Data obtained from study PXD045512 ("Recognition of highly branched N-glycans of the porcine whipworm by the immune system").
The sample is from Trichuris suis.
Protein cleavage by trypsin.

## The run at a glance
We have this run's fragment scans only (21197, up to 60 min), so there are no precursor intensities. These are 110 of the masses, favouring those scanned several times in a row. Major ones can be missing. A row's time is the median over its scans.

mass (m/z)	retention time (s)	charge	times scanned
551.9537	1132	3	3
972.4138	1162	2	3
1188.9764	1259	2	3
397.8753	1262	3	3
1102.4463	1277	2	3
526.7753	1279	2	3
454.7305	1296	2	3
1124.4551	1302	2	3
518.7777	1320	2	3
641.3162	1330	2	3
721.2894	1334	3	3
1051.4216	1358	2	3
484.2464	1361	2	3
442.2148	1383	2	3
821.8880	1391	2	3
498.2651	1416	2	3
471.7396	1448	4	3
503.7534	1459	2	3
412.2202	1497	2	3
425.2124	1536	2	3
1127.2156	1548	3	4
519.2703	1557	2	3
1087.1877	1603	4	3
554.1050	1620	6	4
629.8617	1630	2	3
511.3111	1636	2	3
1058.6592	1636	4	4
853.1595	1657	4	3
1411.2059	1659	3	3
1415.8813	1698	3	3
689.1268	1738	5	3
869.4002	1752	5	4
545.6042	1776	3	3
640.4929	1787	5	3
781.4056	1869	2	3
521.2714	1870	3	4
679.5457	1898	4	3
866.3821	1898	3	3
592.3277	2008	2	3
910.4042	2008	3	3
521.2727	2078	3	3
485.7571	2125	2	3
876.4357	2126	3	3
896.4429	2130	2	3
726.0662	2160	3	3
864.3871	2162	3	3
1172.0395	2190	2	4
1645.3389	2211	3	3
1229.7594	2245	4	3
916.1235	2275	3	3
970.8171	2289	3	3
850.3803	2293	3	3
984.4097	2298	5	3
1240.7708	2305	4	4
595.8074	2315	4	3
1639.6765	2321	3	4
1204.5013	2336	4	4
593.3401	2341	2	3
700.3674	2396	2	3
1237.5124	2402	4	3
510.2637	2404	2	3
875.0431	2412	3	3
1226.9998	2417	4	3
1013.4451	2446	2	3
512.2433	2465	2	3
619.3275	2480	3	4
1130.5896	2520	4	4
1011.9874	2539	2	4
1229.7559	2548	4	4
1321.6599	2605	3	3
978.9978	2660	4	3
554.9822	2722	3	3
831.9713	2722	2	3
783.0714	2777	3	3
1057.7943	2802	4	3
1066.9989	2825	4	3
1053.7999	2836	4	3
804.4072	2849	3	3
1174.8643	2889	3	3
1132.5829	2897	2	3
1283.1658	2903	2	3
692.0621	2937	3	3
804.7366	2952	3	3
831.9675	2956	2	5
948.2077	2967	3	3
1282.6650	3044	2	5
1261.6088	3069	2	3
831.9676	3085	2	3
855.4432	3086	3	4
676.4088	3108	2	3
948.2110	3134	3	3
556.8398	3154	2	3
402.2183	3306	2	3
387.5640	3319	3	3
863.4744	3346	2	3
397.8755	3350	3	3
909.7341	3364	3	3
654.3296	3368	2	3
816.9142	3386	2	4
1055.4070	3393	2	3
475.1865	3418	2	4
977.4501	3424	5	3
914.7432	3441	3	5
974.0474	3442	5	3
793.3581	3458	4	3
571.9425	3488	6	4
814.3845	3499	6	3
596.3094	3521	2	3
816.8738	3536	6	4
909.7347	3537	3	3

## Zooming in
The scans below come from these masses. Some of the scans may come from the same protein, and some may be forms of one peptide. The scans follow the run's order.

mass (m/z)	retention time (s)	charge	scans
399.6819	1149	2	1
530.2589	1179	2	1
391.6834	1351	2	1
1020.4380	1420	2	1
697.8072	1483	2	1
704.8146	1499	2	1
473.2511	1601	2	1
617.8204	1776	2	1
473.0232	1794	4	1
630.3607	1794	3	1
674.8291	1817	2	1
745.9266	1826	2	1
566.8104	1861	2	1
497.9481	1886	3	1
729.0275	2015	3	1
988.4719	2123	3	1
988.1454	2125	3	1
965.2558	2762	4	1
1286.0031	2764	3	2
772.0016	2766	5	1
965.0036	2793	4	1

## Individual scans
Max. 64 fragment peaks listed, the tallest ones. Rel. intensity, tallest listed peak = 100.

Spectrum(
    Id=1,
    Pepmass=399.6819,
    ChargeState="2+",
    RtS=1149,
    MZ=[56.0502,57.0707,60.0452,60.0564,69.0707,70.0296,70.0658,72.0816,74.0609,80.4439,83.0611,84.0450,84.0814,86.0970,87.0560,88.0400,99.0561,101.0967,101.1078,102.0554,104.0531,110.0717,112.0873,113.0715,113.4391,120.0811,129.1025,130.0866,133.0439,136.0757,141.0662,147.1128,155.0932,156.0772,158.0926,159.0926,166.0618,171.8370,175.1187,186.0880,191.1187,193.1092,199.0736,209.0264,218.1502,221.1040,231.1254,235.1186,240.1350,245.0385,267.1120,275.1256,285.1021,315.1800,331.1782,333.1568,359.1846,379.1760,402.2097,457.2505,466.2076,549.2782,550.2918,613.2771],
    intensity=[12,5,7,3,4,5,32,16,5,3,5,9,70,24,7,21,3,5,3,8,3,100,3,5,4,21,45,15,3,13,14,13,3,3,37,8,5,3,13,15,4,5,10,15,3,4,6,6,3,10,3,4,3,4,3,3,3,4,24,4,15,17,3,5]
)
What each peak is: 175.1187 y1, 379.1760 y3, 466.2076 y4, 613.2771 y5, 186.0880 b2, 333.1568 b3, 315.1800 y3-CH4SO, 402.2097 y4-CH4SO, 549.2782 y5-CH4SO, 87.0560 a1, 158.0926 a2, 60.0452 imm S, 104.0531 imm M, 112.0873 imm R-NH3, 120.0811 imm F
Best candidate: NAFSGM[Oxidation]R 0.95

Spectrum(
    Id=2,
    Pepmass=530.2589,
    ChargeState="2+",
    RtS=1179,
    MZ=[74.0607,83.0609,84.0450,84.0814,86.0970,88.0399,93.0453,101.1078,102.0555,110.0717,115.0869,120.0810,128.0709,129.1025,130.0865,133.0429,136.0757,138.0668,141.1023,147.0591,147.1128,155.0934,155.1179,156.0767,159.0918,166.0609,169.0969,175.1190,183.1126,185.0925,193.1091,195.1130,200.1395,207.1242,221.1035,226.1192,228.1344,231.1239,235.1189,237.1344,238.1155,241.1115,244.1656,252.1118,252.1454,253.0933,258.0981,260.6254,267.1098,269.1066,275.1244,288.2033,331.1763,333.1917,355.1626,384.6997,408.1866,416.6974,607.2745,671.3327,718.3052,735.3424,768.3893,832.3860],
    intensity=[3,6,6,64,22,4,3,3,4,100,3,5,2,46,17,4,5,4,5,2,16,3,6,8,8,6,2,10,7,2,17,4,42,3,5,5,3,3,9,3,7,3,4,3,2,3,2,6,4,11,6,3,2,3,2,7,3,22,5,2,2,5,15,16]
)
What each peak is: 147.1128 y1, 244.1656 y2, 607.2745 y5, 832.3860 y7, 416.6974 y7++, 228.1344 b2, 129.1025 y1-H2O, 130.0865 y1-NH3, 671.3327 y6-CH4SO, 718.3052 y6-NH3, 768.3893 y7-CH4SO, 384.6997 y7-CH4SO++, 408.1866 y7-NH3++, 200.1395 a2, 355.1626 internal PQE, 84.0450 imm E-H2O, 84.0814 imm K-NH3, 86.0970 imm L/I, 101.1078 imm K, 102.0555 imm E
Best candidate: NIPQEM[Oxidation]SPK 0.75 / anything else 0.25

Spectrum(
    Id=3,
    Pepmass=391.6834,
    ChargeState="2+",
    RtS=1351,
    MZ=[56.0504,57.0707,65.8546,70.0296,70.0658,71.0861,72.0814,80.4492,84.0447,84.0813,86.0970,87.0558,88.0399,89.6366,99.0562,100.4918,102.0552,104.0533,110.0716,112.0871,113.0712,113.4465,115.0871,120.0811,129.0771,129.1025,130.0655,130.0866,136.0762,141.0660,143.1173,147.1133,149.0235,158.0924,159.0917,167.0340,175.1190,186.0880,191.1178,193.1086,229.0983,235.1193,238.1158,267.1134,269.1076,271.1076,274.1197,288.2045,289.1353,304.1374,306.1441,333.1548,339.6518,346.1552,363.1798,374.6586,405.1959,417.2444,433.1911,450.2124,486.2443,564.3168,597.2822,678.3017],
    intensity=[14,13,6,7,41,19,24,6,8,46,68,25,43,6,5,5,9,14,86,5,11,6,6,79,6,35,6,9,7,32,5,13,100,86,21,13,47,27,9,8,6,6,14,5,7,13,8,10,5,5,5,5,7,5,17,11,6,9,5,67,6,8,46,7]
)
Relative to scan 1, this peptide measures about 16.00 Da lighter. The peaks in common include scan 1's b2, b3 and y1. Shifted by that mass: scan 1's y3 to 363.1798, y4 to 450.2124, y5 to 597.2822.
What each peak is: 175.1190 y1, 363.1798 y3, 450.2124 y4, 597.2822 y5, 186.0880 b2, 333.1548 b3, 289.1353 y2-NH3, 346.1552 y3-NH3, 433.1911 y4-NH3, 87.0558 a1, 158.0924 a2, 306.1441 internal AFS, 104.0533 imm M, 112.0871 imm R-NH3, 120.0811 imm F
Best candidate: NAFSGMR 0.95

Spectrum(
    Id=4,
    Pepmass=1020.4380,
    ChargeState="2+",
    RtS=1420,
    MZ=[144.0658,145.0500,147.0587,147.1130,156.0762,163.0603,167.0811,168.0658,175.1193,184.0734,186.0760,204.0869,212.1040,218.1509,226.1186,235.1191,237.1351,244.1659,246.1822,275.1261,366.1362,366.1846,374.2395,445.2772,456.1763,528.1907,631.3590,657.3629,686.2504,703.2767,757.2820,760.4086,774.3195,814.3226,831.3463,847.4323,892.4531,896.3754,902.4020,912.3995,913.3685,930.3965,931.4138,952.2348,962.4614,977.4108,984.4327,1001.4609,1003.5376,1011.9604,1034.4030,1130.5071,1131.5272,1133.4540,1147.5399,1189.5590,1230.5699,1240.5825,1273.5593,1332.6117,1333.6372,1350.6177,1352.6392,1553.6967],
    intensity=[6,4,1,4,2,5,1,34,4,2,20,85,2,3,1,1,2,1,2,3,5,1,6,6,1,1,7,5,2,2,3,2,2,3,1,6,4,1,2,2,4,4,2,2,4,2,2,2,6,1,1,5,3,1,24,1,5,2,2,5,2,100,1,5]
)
What each peak is: 147.1130 y1, 218.1509 y2, 374.2395 y4, 445.2772 y5, 631.3590 y6, 760.4086 y7, 847.4323 y8, 962.4614 y9, 703.2767 b6, 774.3195 b7, 930.3965 b9, 686.2504 b6-NH3, 757.2820 b7-NH3, 912.3995 b9-H2O, 913.3685 b9-NH3, 902.4020 a9, 144.0658 ox HexNAc fragment, 168.0658 ox HexNAc-2H2O, 186.0760 ox HexNAc-H2O, 204.0869 ox HexNAc, 366.1362 ox HexHexNAc, 528.1907 ox Hex2HexNAc, 1147.5399 Y0, 1350.6177 Y1, 1553.6967 Y2
Best candidate: AN[Glycan:HexNAc2Hex3]DSEWAGVAK 0.90

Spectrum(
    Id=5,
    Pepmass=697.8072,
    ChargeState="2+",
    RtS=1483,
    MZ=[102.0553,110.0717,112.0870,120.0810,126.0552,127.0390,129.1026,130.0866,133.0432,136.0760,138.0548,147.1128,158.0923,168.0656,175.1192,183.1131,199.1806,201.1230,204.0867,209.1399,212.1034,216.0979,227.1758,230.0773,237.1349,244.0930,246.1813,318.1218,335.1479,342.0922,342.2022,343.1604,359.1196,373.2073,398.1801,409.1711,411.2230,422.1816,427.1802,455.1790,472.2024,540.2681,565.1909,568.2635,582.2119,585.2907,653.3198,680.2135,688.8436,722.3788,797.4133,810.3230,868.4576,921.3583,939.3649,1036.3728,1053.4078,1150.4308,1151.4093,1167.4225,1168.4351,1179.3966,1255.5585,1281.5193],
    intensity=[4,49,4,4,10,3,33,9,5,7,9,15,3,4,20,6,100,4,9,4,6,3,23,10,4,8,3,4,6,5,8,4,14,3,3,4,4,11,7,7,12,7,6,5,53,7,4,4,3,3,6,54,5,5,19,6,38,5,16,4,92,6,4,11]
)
What each peak is: 175.1192 y1, 335.1479 y2, 422.1816 y3, 582.2119 y4, 810.3230 y6, 939.3649 y7, 1053.4078 y8, 1168.4351 y9, 1281.5193 y10, 227.1758 b2, 342.2022 b3, 585.2907 b5, 158.0923 y1-NH3, 318.1218 y2-NH3, 565.1909 y4-NH3, 680.2135 y5-NH3, 921.3583 y7-H2O, 1036.3728 y8-NH3, 1150.4308 y9-H2O, 1151.4093 y9-NH3, 568.2635 b5-NH3, 199.1806 a2, 216.0979 internal NE-CO, 230.0773 internal DN, 244.0930 internal NE, 343.1604 internal IDN, 359.1196 internal DNE, 472.2024 internal IDNE, 102.0553 imm E, 112.0870 imm R-NH3, 133.0432 imm C(cam)
Best candidate: IIDNEIDC[Carbamidomethyl]SC[Carbamidomethyl]R 0.99

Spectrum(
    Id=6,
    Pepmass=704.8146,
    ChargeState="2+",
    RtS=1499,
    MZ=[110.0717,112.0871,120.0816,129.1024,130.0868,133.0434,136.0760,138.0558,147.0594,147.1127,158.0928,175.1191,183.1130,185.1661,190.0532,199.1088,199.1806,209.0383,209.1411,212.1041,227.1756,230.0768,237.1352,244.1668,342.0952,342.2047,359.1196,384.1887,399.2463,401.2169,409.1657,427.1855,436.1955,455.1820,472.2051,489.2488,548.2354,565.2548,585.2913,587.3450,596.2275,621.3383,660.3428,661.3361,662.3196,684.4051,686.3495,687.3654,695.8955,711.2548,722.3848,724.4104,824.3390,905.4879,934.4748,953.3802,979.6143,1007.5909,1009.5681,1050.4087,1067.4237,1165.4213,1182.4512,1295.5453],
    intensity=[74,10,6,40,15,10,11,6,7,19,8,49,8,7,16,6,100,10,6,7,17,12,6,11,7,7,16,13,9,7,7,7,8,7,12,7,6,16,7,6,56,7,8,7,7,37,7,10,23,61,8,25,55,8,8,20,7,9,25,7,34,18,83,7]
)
Against scan 5, the neutral mass is about 14.01 Da heavier. Shared peaks include that scan's b2, b3, b5 and y1. Shifted by that mass: scan 5's y3 to 436.1955, y4 to 596.2275, y6 to 824.3390, y7 to 953.3802, y8 to 1067.4237.
What each peak is: 175.1191 y1, 436.1955 y3, 596.2275 y4, 711.2548 y5, 824.3390 y6, 953.3802 y7, 1067.4237 y8, 1182.4512 y9, 1295.5453 y10, 227.1756 b2, 342.2047 b3, 585.2913 b5, 158.0928 y1-NH3, 1165.4213 y9-NH3, 199.1806 a2, 230.0768 internal DN, 359.1196 internal DNE, 472.2051 internal IDNE, 112.0871 imm R-NH3, 133.0434 imm C(cam)
Best candidate: IIDNEIDC[Carbamidomethyl]SC[Propionamide]R 0.75 / anything else 0.25

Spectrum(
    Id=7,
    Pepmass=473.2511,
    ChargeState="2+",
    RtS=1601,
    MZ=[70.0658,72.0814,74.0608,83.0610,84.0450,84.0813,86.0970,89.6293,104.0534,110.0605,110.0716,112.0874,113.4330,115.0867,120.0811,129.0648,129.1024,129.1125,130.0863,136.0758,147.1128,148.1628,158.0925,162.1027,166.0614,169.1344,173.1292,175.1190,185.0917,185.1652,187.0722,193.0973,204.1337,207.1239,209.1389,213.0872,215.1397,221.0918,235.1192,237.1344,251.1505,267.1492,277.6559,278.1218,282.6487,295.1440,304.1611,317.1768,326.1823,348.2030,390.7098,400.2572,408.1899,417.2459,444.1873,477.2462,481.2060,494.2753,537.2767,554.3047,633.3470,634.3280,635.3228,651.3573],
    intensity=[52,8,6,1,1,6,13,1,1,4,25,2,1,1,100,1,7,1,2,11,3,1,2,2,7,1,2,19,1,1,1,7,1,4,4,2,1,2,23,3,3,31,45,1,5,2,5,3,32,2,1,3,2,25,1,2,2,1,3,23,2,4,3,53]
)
What each peak is: 175.1190 y1, 304.1611 y2, 417.2459 y3, 554.3047 y4, 277.6559 y4++, 651.3573 y5, 326.1823 y5++, 295.1440 b2, 158.0925 y1-NH3, 537.2767 y4-NH3, 633.3470 y5-H2O, 634.3280 y5-NH3, 317.1768 y5-H2O++, 390.7098 y6-H2O++, 267.1492 a2, 207.1239 internal PH-CO, 235.1192 internal PH, 251.1505 internal HL, 348.2030 internal PHL, 477.2462 internal PHLE, 70.0658 imm P, 84.0450 imm E-H2O, 86.0970 imm L/I, 110.0716 imm H, 112.0874 imm R-NH3, 120.0811 imm F, 129.1125 imm R
Best candidate: FFPHLER 0.85 / anything else 0.15

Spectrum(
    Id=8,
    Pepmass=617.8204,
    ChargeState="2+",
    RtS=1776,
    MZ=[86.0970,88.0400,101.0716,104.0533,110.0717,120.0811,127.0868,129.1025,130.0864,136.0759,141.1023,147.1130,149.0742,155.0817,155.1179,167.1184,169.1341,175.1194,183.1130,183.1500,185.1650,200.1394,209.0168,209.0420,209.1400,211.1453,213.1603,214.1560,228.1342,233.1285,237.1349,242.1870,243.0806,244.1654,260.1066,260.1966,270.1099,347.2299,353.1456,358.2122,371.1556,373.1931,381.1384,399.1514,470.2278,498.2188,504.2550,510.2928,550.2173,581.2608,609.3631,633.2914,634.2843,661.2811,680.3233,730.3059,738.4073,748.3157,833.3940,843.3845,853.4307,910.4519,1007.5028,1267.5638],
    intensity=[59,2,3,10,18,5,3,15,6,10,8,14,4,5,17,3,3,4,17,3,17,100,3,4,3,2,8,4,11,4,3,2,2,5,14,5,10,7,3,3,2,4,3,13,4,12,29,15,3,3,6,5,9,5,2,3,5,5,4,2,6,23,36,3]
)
What each peak is: 147.1130 y1, 260.1966 y2, 347.2299 y3, 510.2928 y4, 609.3631 y5, 738.4073 y6, 853.4307 y7, 910.4519 y8, 1007.5028 y9, 504.2550 y9++, 228.1342 b2, 129.1025 y1-H2O, 130.0864 y1-NH3, 242.1870 y2-H2O, 200.1394 a2, 127.0868 internal PG-CO, 155.0817 internal PG, 183.1500 internal IP-CO, 211.1453 internal IP, 270.1099 internal PGD, 399.1514 internal PGDE, 498.2188 internal PGDEV, 661.2811 internal PGDEVY, 86.0970 imm L/I, 88.0400 imm D, 136.0759 imm Y
Best candidate: NIPGDEVYSLK 0.99

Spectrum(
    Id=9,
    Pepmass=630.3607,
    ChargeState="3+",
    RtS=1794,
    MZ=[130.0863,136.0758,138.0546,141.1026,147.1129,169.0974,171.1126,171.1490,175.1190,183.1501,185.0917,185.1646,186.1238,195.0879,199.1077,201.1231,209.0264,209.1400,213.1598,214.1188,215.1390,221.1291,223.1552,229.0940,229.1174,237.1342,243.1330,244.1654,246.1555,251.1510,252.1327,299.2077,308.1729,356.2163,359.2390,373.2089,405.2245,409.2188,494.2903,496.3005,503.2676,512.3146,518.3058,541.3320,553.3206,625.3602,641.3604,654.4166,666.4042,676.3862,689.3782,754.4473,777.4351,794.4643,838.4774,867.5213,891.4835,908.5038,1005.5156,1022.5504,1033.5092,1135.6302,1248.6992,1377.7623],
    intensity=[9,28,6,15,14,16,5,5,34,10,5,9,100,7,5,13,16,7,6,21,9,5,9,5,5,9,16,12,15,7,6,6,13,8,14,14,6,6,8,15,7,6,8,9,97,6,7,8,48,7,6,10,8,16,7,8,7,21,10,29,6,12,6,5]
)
What each peak is: 175.1190 y1, 246.1555 y2, 359.2390 y3, 496.3005 y4, 553.3206 y5, 666.4042 y6, 794.4643 y7, 908.5038 y8, 1022.5504 y9, 1135.6302 y10, 1248.6992 y11, 1377.7623 y12, 689.3782 y12++, 838.4774 y15++, 214.1188 b2, 512.3146 b5, 641.3604 b6, 754.4473 b7, 867.5213 b8, 777.4351 y7-NH3, 891.4835 y8-NH3, 1005.5156 y9-NH3, 503.2676 y9-NH3++, 186.1238 a2, 171.1126 internal IG, 195.0879 internal GH, 215.1390 internal LE-CO, 223.1552 internal HI-CO, 229.0940 internal NN, 243.1330 internal LE, 251.1510 internal HI, 299.2077 internal GKL, 308.1729 internal IGH, 356.2163 internal LEL
Best candidate: NVGKLELLNNQIGHIAR 0.99

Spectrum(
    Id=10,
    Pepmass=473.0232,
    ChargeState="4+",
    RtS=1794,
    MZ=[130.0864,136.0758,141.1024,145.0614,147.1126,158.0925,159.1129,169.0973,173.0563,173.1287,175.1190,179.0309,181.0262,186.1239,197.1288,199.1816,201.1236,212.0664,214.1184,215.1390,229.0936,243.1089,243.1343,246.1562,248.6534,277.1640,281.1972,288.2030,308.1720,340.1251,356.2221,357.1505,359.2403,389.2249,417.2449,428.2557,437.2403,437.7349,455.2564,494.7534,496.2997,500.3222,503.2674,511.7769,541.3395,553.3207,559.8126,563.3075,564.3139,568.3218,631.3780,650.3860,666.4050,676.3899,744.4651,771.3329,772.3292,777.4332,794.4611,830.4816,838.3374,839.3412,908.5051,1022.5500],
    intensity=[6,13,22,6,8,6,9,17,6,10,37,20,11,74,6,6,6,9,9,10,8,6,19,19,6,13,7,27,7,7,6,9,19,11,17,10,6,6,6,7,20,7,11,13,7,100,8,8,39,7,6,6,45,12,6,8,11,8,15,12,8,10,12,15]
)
The same neutral mass as scan 9, in a different charge state and at about the same time. Recurring here: that scan's y2, y3, y4, y5, y6, y7, y8 and y9.
What each peak is: 175.1190 y1, 246.1562 y2, 359.2403 y3, 496.2997 y4, 248.6534 y4++, 553.3207 y5, 277.1640 y5++, 666.4050 y6, 794.4611 y7, 908.5051 y8, 1022.5500 y9, 511.7769 y9++, 568.3218 y10++, 214.1184 b2, 158.0925 y1-NH3, 777.4332 y7-NH3, 389.2249 y7-NH3++, 503.2674 y9-NH3++, 559.8126 y10-NH3++, 186.1239 a2, 215.1390 internal LE-CO, 229.0936 internal NN, 243.1089 internal NQ, 243.1343 internal LE, 308.1720 internal IGH, 357.1505 internal NNQ
Best candidate: NVGKLELLNNQIGHIAR 0.99

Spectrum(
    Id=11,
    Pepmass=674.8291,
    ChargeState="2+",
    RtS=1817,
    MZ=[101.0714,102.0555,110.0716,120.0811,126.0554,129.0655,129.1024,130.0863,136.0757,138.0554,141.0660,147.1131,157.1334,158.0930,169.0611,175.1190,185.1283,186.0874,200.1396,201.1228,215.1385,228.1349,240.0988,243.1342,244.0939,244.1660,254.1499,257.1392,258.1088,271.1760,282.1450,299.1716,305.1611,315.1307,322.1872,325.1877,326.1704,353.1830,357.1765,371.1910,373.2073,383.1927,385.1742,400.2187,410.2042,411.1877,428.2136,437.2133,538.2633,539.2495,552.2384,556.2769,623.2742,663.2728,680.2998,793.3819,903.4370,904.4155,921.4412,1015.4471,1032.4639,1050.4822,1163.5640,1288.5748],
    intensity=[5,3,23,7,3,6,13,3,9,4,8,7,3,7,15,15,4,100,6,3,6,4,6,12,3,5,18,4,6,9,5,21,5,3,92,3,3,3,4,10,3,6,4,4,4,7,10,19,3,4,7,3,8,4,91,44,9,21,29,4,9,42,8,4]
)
What each peak is: 175.1190 y1, 322.1872 y2, 437.2133 y3, 552.2384 y4, 623.2742 y5, 680.2998 y6, 793.3819 y7, 921.4412 y8, 1050.4822 y9, 1163.5640 y10, 186.0874 b2, 299.1716 b3, 428.2136 b4, 556.2769 b5, 305.1611 y2-NH3, 663.2728 y6-NH3, 903.4370 y8-H2O, 904.4155 y8-NH3, 1032.4639 y9-H2O, 169.0611 b2-NH3, 282.1450 b3-NH3, 410.2042 b4-H2O, 411.1877 b4-NH3, 538.2633 b5-H2O, 539.2495 b5-NH3, 158.0930 a2, 271.1760 a3, 400.2187 a4, 129.0655 internal GA, 200.1396 internal NI-CO, 215.1385 internal IE-CO, 228.1349 internal NI, 240.0988 internal EQ-H2O, 243.1342 internal IE, 244.0939 internal GAD, 258.1088 internal EQ, 353.1830 internal IEQ-H2O, 357.1765 internal NIE, 371.1910 internal IEQ, 101.0714 imm Q, 102.0555 imm E, 120.0811 imm F
Best candidate: ANIEQIGADDFR 0.99

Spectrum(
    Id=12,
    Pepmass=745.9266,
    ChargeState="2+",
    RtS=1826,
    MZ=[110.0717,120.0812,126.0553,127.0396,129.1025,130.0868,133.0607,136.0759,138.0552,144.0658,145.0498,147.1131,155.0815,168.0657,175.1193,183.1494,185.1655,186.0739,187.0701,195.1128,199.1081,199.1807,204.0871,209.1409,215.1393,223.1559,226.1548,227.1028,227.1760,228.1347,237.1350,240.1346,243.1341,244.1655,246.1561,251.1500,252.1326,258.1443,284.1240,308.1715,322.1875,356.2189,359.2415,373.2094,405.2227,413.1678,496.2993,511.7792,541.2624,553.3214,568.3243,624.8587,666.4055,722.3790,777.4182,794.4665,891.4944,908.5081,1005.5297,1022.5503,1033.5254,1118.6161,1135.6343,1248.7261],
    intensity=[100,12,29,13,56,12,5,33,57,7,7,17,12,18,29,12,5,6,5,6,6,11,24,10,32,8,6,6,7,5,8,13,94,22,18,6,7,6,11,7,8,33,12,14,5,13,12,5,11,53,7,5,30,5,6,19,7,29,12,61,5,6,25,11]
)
Compared with scan 9, the neutral mass is about 398.22 Da lighter. The peaks in common include that scan's y4, y5, y6, y7, y8, y9, y10 and y11. Shifted by that mass: that scan's b6 to 243.1341 (b2 here), b7 to 356.2189 (b3 here).
What each peak is: 175.1193 y1, 246.1561 y2, 359.2415 y3, 496.2993 y4, 553.3214 y5, 666.4055 y6, 794.4665 y7, 908.5081 y8, 1022.5503 y9, 511.7792 y9++, 1135.6343 y10, 568.3243 y10++, 1248.7261 y11, 624.8587 y11++, 243.1341 b2, 356.2189 b3, 1005.5297 y9-NH3, 1118.6161 y10-NH3, 215.1393 a2, 199.1807 internal LL-CO, 223.1559 internal HI-CO, 227.1760 internal LL, 228.1347 internal LN, 251.1500 internal HI, 308.1715 internal IGH, 322.1875 internal HIA, 110.0717 imm H
Best candidate: LELLNNQIGHIAR 0.99

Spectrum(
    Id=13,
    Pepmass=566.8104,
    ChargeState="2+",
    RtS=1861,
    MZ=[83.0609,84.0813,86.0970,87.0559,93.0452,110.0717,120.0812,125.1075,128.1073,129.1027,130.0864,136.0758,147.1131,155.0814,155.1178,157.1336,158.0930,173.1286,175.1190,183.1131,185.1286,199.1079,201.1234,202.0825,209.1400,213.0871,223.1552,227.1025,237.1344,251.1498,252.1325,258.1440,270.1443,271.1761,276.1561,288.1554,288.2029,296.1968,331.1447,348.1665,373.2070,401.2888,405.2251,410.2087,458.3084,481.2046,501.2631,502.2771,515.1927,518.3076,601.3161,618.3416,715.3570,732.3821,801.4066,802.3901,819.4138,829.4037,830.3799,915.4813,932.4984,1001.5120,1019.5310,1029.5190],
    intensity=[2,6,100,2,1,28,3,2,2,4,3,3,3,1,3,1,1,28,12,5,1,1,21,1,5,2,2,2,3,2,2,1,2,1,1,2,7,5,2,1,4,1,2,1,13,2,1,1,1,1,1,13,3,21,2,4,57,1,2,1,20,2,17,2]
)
What each peak is: 175.1190 y1, 288.2029 y2, 401.2888 y3, 458.3084 y4, 618.3416 y5, 732.3821 y6, 819.4138 y7, 410.2087 y7++, 932.4984 y8, 1019.5310 y9, 201.1234 b2, 158.0930 y1-NH3, 271.1761 y2-NH3, 601.3161 y5-NH3, 715.3570 y6-NH3, 801.4066 y7-H2O, 802.3901 y7-NH3, 1001.5120 y9-H2O, 501.2631 y9-H2O++, 183.1131 b2-H2O, 296.1968 b3-H2O, 173.1286 a2, 202.0825 internal SN, 270.1443 internal SLS-H2O, 288.1554 internal SLS, 331.1447 internal C[Carbamidomethyl]GL, 86.0970 imm L/I, 87.0559 imm N
Best candidate: LSLSNC[Carbamidomethyl]GLLR 0.99

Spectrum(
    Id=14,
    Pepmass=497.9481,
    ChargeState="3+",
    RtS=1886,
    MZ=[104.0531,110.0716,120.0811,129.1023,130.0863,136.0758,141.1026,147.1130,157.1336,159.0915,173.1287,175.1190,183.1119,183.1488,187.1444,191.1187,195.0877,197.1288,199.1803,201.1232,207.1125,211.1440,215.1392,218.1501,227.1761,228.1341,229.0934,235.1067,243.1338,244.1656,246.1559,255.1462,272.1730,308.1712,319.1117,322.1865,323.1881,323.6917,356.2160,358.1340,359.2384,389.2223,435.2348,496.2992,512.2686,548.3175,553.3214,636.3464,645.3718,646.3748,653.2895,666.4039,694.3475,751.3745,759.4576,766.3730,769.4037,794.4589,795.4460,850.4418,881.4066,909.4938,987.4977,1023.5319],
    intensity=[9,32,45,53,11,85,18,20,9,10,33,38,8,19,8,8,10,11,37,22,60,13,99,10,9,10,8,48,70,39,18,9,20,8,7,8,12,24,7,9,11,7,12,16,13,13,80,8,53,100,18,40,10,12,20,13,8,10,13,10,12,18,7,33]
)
Compared with scan 12, the neutral mass is about 0.98 Da heavier. Recurring here: scan 12's b2, b3, y1, y2, y3, y4, y5 and y6. Shifted by that mass, divided by the ion's charge: scan 12's y7 to 795.4460, y8 to 909.4938, y9 to 1023.5319, y9++ to 512.2686.
What each peak is: 175.1190 y1, 246.1559 y2, 359.2384 y3, 496.2992 y4, 553.3214 y5, 666.4039 y6, 795.4460 y7, 909.4938 y8, 1023.5319 y9, 512.2686 y9++, 243.1338 b2, 356.2160 b3, 215.1392 a2, 308.1712 internal IGH, 322.1865 internal HIA, 358.1340 internal NNQ[Deamidated], 110.0716 imm H
Best candidate: LELLNNQ[Deamidated]IGHIAR 0.80 / LELLNN[Deamidated]QIGHIAR 0.15

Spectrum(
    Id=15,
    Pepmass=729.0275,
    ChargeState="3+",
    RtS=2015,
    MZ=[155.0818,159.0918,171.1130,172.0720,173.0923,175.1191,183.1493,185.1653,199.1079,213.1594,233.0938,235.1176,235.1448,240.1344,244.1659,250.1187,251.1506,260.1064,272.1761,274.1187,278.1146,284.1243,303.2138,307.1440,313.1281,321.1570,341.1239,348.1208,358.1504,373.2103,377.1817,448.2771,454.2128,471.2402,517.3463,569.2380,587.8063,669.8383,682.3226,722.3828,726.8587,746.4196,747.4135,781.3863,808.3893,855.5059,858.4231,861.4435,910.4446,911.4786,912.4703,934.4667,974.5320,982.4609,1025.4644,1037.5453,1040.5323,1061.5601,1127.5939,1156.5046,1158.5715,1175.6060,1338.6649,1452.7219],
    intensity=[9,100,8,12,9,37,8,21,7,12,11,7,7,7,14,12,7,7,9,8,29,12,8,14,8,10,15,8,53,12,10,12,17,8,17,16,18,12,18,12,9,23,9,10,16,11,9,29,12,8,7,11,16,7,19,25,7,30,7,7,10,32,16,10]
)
What each peak is: 175.1191 y1, 303.2138 y2, 517.3463 y4, 746.4196 y6, 861.4435 y7, 974.5320 y8, 1061.5601 y9, 1175.6060 y10, 1338.6649 y11, 669.8383 y11++, 1452.7219 y12, 726.8587 y12++, 808.3893 y13++, 172.0720 b2, 358.1504 b3, 471.2402 b4, 1158.5715 y10-NH3, 341.1239 b3-NH3, 454.2128 b4-NH3, 185.1653 internal LV-CO, 213.1594 internal LV, 250.1187 internal YN-CO, 278.1146 internal YN, 377.1817 internal VYN, 159.0918 imm W
Best candidate: NGWLVYNYNSLDNDTLKR 0.99

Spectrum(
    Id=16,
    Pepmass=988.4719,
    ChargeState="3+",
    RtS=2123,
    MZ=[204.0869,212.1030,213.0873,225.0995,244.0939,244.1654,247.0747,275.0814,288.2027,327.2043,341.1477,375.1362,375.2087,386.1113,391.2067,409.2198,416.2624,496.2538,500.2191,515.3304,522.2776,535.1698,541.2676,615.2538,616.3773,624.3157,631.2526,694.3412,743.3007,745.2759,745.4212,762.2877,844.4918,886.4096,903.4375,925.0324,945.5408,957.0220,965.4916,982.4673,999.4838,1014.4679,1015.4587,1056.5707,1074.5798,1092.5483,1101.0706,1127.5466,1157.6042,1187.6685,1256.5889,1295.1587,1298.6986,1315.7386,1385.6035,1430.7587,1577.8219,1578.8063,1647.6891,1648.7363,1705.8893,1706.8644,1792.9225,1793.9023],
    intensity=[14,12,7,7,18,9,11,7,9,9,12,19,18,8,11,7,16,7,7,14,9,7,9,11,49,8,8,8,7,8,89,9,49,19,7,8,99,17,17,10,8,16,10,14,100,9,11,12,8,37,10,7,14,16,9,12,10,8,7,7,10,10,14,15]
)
What each peak is: 288.2027 y2, 416.2624 y3, 515.3304 y4, 616.3773 y5, 745.4212 y6, 844.4918 y7, 945.5408 y8, 1074.5798 y9, 1187.6685 y10, 1315.7386 y11, 1430.7587 y12, 1577.8219 y13, 1705.8893 y15, 1792.9225 y16, 965.4916 y17++, 1101.0706 y20++, 1157.6042 y21++, 247.0747 b2, 375.1362 b3, 535.1698 b4, 762.2877 b6, 1385.6035 b13, 1647.6891 b15, 1056.5707 y9-H2O, 1298.6986 y11-NH3, 1092.5483 y20-NH3++, 745.2759 b6-NH3, 982.4673 p-NH3+++, 225.0995 internal HS, 244.0939 internal DQ, 275.0814 internal C[Carbamidomethyl]N, 409.2198 internal GTIH
Best candidate: MDQC[Carbamidomethyl]NLGTIHSGAFDQLETVETVQIR as its M+1 isotope 0.99

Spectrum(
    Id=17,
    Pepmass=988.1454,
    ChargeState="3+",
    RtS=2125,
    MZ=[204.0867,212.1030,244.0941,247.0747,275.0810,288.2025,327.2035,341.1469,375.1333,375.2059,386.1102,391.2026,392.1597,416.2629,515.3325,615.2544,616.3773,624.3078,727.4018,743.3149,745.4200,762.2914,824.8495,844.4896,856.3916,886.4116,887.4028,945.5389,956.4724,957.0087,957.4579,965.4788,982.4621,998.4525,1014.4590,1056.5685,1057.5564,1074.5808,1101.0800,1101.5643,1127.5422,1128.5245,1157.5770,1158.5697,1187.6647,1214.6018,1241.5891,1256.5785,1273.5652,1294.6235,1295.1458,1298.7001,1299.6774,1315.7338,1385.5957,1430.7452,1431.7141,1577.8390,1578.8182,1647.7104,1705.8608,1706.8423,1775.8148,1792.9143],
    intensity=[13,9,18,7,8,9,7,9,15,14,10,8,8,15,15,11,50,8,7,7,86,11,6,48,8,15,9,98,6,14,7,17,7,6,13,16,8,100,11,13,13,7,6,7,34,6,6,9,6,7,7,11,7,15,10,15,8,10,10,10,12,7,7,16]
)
What each peak is: 288.2025 y2, 416.2629 y3, 515.3325 y4, 616.3773 y5, 745.4200 y6, 844.4896 y7, 945.5389 y8, 1074.5808 y9, 1187.6647 y10, 1315.7338 y11, 1430.7452 y12, 1577.8390 y13, 1705.8608 y15, 1792.9143 y16, 965.4788 y17++, 1101.0800 y20++, 247.0747 b2, 375.1333 b3, 762.2914 b6, 1385.5957 b13, 1647.7104 b15, 727.4018 y6-H2O, 1056.5685 y9-H2O, 1057.5564 y9-NH3, 1298.7001 y11-NH3, 956.4724 y17-H2O++, 982.4621 p-NH3+++, 244.0941 internal DQ, 275.0810 internal C[Carbamidomethyl]N
Best candidate: MDQC[Carbamidomethyl]NLGTIHSGAFDQLETVETVQIR 0.90

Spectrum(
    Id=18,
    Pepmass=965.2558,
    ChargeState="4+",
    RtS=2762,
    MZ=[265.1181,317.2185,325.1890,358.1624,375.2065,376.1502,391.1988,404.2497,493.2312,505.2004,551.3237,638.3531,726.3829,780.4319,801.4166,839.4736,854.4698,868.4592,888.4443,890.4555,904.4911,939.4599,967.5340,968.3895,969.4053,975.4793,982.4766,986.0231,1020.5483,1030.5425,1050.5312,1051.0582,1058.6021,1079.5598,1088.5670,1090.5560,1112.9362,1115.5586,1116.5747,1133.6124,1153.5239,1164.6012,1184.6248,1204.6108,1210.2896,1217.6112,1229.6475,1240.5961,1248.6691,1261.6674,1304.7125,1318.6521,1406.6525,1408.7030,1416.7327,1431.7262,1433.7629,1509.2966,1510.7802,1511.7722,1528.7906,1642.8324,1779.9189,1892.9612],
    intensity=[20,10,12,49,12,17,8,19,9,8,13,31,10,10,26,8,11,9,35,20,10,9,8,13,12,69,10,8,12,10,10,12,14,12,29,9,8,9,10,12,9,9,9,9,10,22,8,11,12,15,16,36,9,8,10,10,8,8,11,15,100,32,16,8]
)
What each peak is: 317.2185 y3, 404.2497 y4, 551.3237 y5, 638.3531 y6, 801.4166 y7, 888.4443 y8, 975.4793 y9, 1088.5670 y10, 1217.6112 y11, 1318.6521 y12, 1431.7262 y13, 1528.7906 y14, 1642.8324 y15, 1779.9189 y16, 890.4555 y16++, 1892.9612 y17, 1304.7125 y23++, 1416.7327 y25++, 358.1624 b3, 1164.6012 b20++, 1510.7802 y14-H2O, 1511.7722 y14-NH3, 1030.5425 b18-NH3++, 1204.6108 b21-NH3++, 265.1181 internal YT, 325.1890 internal NPL, 391.1988 internal TFAA
Best candidate: VEEYTFAALSHLQFITLLHNPLTELSSYSFSGLK as its M+2 isotope 0.98

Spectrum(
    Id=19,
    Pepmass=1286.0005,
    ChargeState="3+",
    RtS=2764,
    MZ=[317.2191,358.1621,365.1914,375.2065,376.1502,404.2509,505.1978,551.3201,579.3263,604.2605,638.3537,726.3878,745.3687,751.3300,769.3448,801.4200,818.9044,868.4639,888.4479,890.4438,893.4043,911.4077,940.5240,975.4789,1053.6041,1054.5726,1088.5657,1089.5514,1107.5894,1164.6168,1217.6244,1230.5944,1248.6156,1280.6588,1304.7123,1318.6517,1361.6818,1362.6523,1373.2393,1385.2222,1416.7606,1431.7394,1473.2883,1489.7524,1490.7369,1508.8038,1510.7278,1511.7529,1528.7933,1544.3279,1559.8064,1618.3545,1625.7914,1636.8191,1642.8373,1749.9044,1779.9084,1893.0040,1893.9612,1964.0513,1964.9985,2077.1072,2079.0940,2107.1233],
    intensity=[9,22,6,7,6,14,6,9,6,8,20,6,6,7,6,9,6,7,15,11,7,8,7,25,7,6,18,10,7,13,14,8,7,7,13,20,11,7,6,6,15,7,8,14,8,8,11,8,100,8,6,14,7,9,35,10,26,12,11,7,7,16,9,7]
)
What each peak is: 317.2191 y3, 404.2509 y4, 551.3201 y5, 638.3537 y6, 801.4200 y7, 888.4479 y8, 975.4789 y9, 1088.5657 y10, 1217.6244 y11, 1318.6517 y12, 1431.7394 y13, 1528.7933 y14, 1642.8373 y15, 1779.9084 y16, 890.4438 y16++, 1893.0040 y17, 2107.1233 y19, 1304.7123 y23++, 1373.2393 y24++, 1416.7606 y25++, 1473.2883 y26++, 1508.8038 y27++, 1544.3279 y28++, 358.1621 b3, 769.3448 b6, 911.4077 b8, 1361.6818 b12, 1489.7524 b13, 745.3687 b13++, 1636.8191 b14, 818.9044 b14++, 1749.9044 b15, 1964.0513 b17, 2077.1072 b18, 1107.5894 b19++, 1164.6168 b20++, 1511.7529 y14-NH3, 1625.7914 y15-NH3, 604.2605 b5-H2O, 751.3300 b6-H2O, 893.4043 b8-H2O, 1230.5944 b11-H2O, 365.1914 internal LHN
Best candidate: VEEYTFAALSHLQFITLLHNPLTELSSYSFSGLK 0.99

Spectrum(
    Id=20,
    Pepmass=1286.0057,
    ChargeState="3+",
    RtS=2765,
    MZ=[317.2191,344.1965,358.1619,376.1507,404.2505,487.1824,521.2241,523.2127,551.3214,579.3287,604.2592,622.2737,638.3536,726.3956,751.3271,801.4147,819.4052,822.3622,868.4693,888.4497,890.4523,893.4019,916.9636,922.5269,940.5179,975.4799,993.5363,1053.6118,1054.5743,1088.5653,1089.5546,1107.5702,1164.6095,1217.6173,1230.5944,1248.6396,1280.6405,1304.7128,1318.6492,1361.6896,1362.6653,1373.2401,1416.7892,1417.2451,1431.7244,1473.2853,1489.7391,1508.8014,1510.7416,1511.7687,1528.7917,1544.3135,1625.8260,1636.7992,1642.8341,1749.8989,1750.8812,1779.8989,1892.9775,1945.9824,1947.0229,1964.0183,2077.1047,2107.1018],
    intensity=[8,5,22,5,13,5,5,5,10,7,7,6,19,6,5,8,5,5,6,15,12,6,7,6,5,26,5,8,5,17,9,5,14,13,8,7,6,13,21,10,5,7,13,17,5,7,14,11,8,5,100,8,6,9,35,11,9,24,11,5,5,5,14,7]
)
Same precursor as scan 19 and at about the same time. Recurring here: scan 19's y16++, y17, y19, y23++, y24++, y26++, y27++ and y28++.
What each peak is: 317.2191 y3, 404.2505 y4, 551.3214 y5, 638.3536 y6, 801.4147 y7, 888.4497 y8, 975.4799 y9, 1088.5653 y10, 1217.6173 y11, 1318.6492 y12, 1431.7244 y13, 1528.7917 y14, 1642.8341 y15, 1779.8989 y16, 890.4523 y16++, 1892.9775 y17, 2107.1018 y19, 1304.7128 y23++, 1373.2401 y24++, 1473.2853 y26++, 1508.8014 y27++, 1544.3135 y28++, 358.1619 b3, 521.2241 b4, 622.2737 b5, 1361.6896 b12, 1489.7391 b13, 1636.7992 b14, 1749.8989 b15, 1964.0183 b17, 2077.1047 b18, 1107.5702 b19++, 1164.6095 b20++, 1511.7687 y14-NH3, 1625.8260 y15-NH3, 604.2592 b5-H2O, 751.3271 b6-H2O, 822.3622 b7-H2O, 893.4019 b8-H2O, 1230.5944 b11-H2O, 916.9636 b16-H2O++, 1945.9824 b17-H2O
Best candidate: VEEYTFAALSHLQFITLLHNPLTELSSYSFSGLK 0.99

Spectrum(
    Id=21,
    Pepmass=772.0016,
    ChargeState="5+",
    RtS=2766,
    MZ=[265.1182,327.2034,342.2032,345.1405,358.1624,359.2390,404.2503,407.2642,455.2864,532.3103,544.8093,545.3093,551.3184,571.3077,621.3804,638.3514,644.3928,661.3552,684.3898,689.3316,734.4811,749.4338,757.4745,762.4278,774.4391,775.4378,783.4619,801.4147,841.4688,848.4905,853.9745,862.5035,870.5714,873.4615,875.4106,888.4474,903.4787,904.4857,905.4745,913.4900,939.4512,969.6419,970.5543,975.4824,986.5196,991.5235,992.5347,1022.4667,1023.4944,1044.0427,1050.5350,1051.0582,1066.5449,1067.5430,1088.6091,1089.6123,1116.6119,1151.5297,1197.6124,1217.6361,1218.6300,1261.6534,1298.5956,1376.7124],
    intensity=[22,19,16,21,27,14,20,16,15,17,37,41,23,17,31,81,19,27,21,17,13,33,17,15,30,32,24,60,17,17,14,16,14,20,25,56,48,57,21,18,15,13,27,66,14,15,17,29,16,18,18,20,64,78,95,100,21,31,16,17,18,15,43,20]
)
The same neutral mass as scan 19, in a different charge state and at about the same time. The peaks in common include scan 19's b3, y4, y5, y6, y7, y8 and y9.
What each peak is: 404.2503 y4, 551.3184 y5, 638.3514 y6, 801.4147 y7, 888.4474 y8, 975.4824 y9, 358.1624 b3
Best candidate: VEEYTFAALSHLQFITLLHNPLTELSSYSFSGLK 0.60 / anything else 0.40

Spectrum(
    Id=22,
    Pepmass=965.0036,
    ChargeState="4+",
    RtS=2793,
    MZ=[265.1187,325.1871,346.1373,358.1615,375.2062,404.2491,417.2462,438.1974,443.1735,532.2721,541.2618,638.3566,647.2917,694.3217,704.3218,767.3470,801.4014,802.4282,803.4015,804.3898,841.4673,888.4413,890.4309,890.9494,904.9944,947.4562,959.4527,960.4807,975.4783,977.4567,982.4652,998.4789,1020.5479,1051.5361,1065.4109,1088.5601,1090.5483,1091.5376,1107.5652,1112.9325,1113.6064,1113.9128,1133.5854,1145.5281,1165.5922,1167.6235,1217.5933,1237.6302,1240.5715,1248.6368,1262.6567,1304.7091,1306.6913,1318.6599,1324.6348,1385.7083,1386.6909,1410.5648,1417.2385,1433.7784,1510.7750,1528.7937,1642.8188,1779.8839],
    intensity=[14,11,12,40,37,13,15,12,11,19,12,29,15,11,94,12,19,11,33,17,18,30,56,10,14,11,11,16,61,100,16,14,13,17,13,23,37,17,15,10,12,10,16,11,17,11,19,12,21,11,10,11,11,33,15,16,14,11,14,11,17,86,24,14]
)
What each peak is: 404.2491 y4, 638.3566 y6, 801.4014 y7, 888.4413 y8, 975.4783 y9, 1088.5601 y10, 1217.5933 y11, 1318.6599 y12, 1528.7937 y14, 1642.8188 y15, 1779.8839 y16, 1304.7091 y23++, 358.1615 b3, 1107.5652 b19++, 1510.7750 y14-H2O, 960.4807 p-NH3++++, 325.1871 internal NPL
Best candidate: VEEYTFAALSHLQFITLLHNPLTELSSYSFSGLK as its M+1 isotope 0.85 / anything else 0.15

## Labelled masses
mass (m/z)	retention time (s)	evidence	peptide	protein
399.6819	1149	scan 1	NAFSGM[Oxidation]R	Leucine Rich repeat-containing domain protein (A0A085NP80)
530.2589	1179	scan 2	NIPQEM[Oxidation]SPK (uncertain)	Leucine Rich repeat-containing domain protein (A0A085NP80), if the peptide is right
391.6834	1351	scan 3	NAFSGMR	Leucine Rich repeat-containing domain protein (A0A085NP80)
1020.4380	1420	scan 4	AN[Glycan:HexNAc2Hex3]DSEWAGVAK	Leucine Rich repeat-containing domain protein (A0A085NP80)
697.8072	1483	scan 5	IIDNEIDC[Carbamidomethyl]SC[Carbamidomethyl]R	Leucine Rich repeat-containing domain protein (A0A085NP80)
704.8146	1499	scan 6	IIDNEIDC[Carbamidomethyl]SC[Propionamide]R (uncertain)	Leucine Rich repeat-containing domain protein (A0A085NP80), if the peptide is right
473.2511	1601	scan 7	FFPHLER	Leucine Rich repeat-containing domain protein (A0A085NP80)
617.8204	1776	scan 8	NIPGDEVYSLK	Leucine Rich repeat-containing domain protein (A0A085NP80)
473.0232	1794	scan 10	NVGKLELLNNQIGHIAR	Leucine Rich repeat-containing domain protein (A0A085NP80)
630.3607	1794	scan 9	NVGKLELLNNQIGHIAR	Leucine Rich repeat-containing domain protein (A0A085NP80)
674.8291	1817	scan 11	ANIEQIGADDFR	Leucine Rich repeat-containing domain protein (A0A085NP80)
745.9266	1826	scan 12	LELLNNQIGHIAR	Leucine Rich repeat-containing domain protein (A0A085NP80)
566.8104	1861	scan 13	LSLSNC[Carbamidomethyl]GLLR	Leucine Rich repeat-containing domain protein (A0A085NP80)
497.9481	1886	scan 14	LELLNNQ[Deamidated]IGHIAR (site uncertain)	Leucine Rich repeat-containing domain protein (A0A085NP80)
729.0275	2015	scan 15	NGWLVYNYNSLDNDTLKR	Leucine Rich repeat-containing domain protein (A0A085NP80)
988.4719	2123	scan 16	MDQC[Carbamidomethyl]NLGTIHSGAFDQLETVETVQIR as its M+1 isotope	Leucine Rich repeat-containing domain protein (A0A085NP80)
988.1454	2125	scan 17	MDQC[Carbamidomethyl]NLGTIHSGAFDQLETVETVQIR	Leucine Rich repeat-containing domain protein (A0A085NP80)
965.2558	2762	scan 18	VEEYTFAALSHLQFITLLHNPLTELSSYSFSGLK as its M+2 isotope	Leucine Rich repeat-containing domain protein (A0A085NP80)
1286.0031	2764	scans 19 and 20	VEEYTFAALSHLQFITLLHNPLTELSSYSFSGLK	Leucine Rich repeat-containing domain protein (A0A085NP80)
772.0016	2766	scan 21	VEEYTFAALSHLQFITLLHNPLTELSSYSFSGLK (uncertain)	Leucine Rich repeat-containing domain protein (A0A085NP80), if the peptide is right
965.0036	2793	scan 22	VEEYTFAALSHLQFITLLHNPLTELSSYSFSGLK as its M+1 isotope	Leucine Rich repeat-containing domain protein (A0A085NP80)

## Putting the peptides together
- Scans 1, 3, 4, 5, 7, 8, 9, 10, 11, 12, 13, 14, 15, 16, 17, 18, 19, 20 and 22: 12 peptides of Leucine Rich repeat-containing domain protein (M513_03525, A0A085NP80). These scans cover residues 73-135, 218-228, 242-267, 276-299 and 304-343 of its 408 residues. Scans 2, 6 and 21 may belong here too.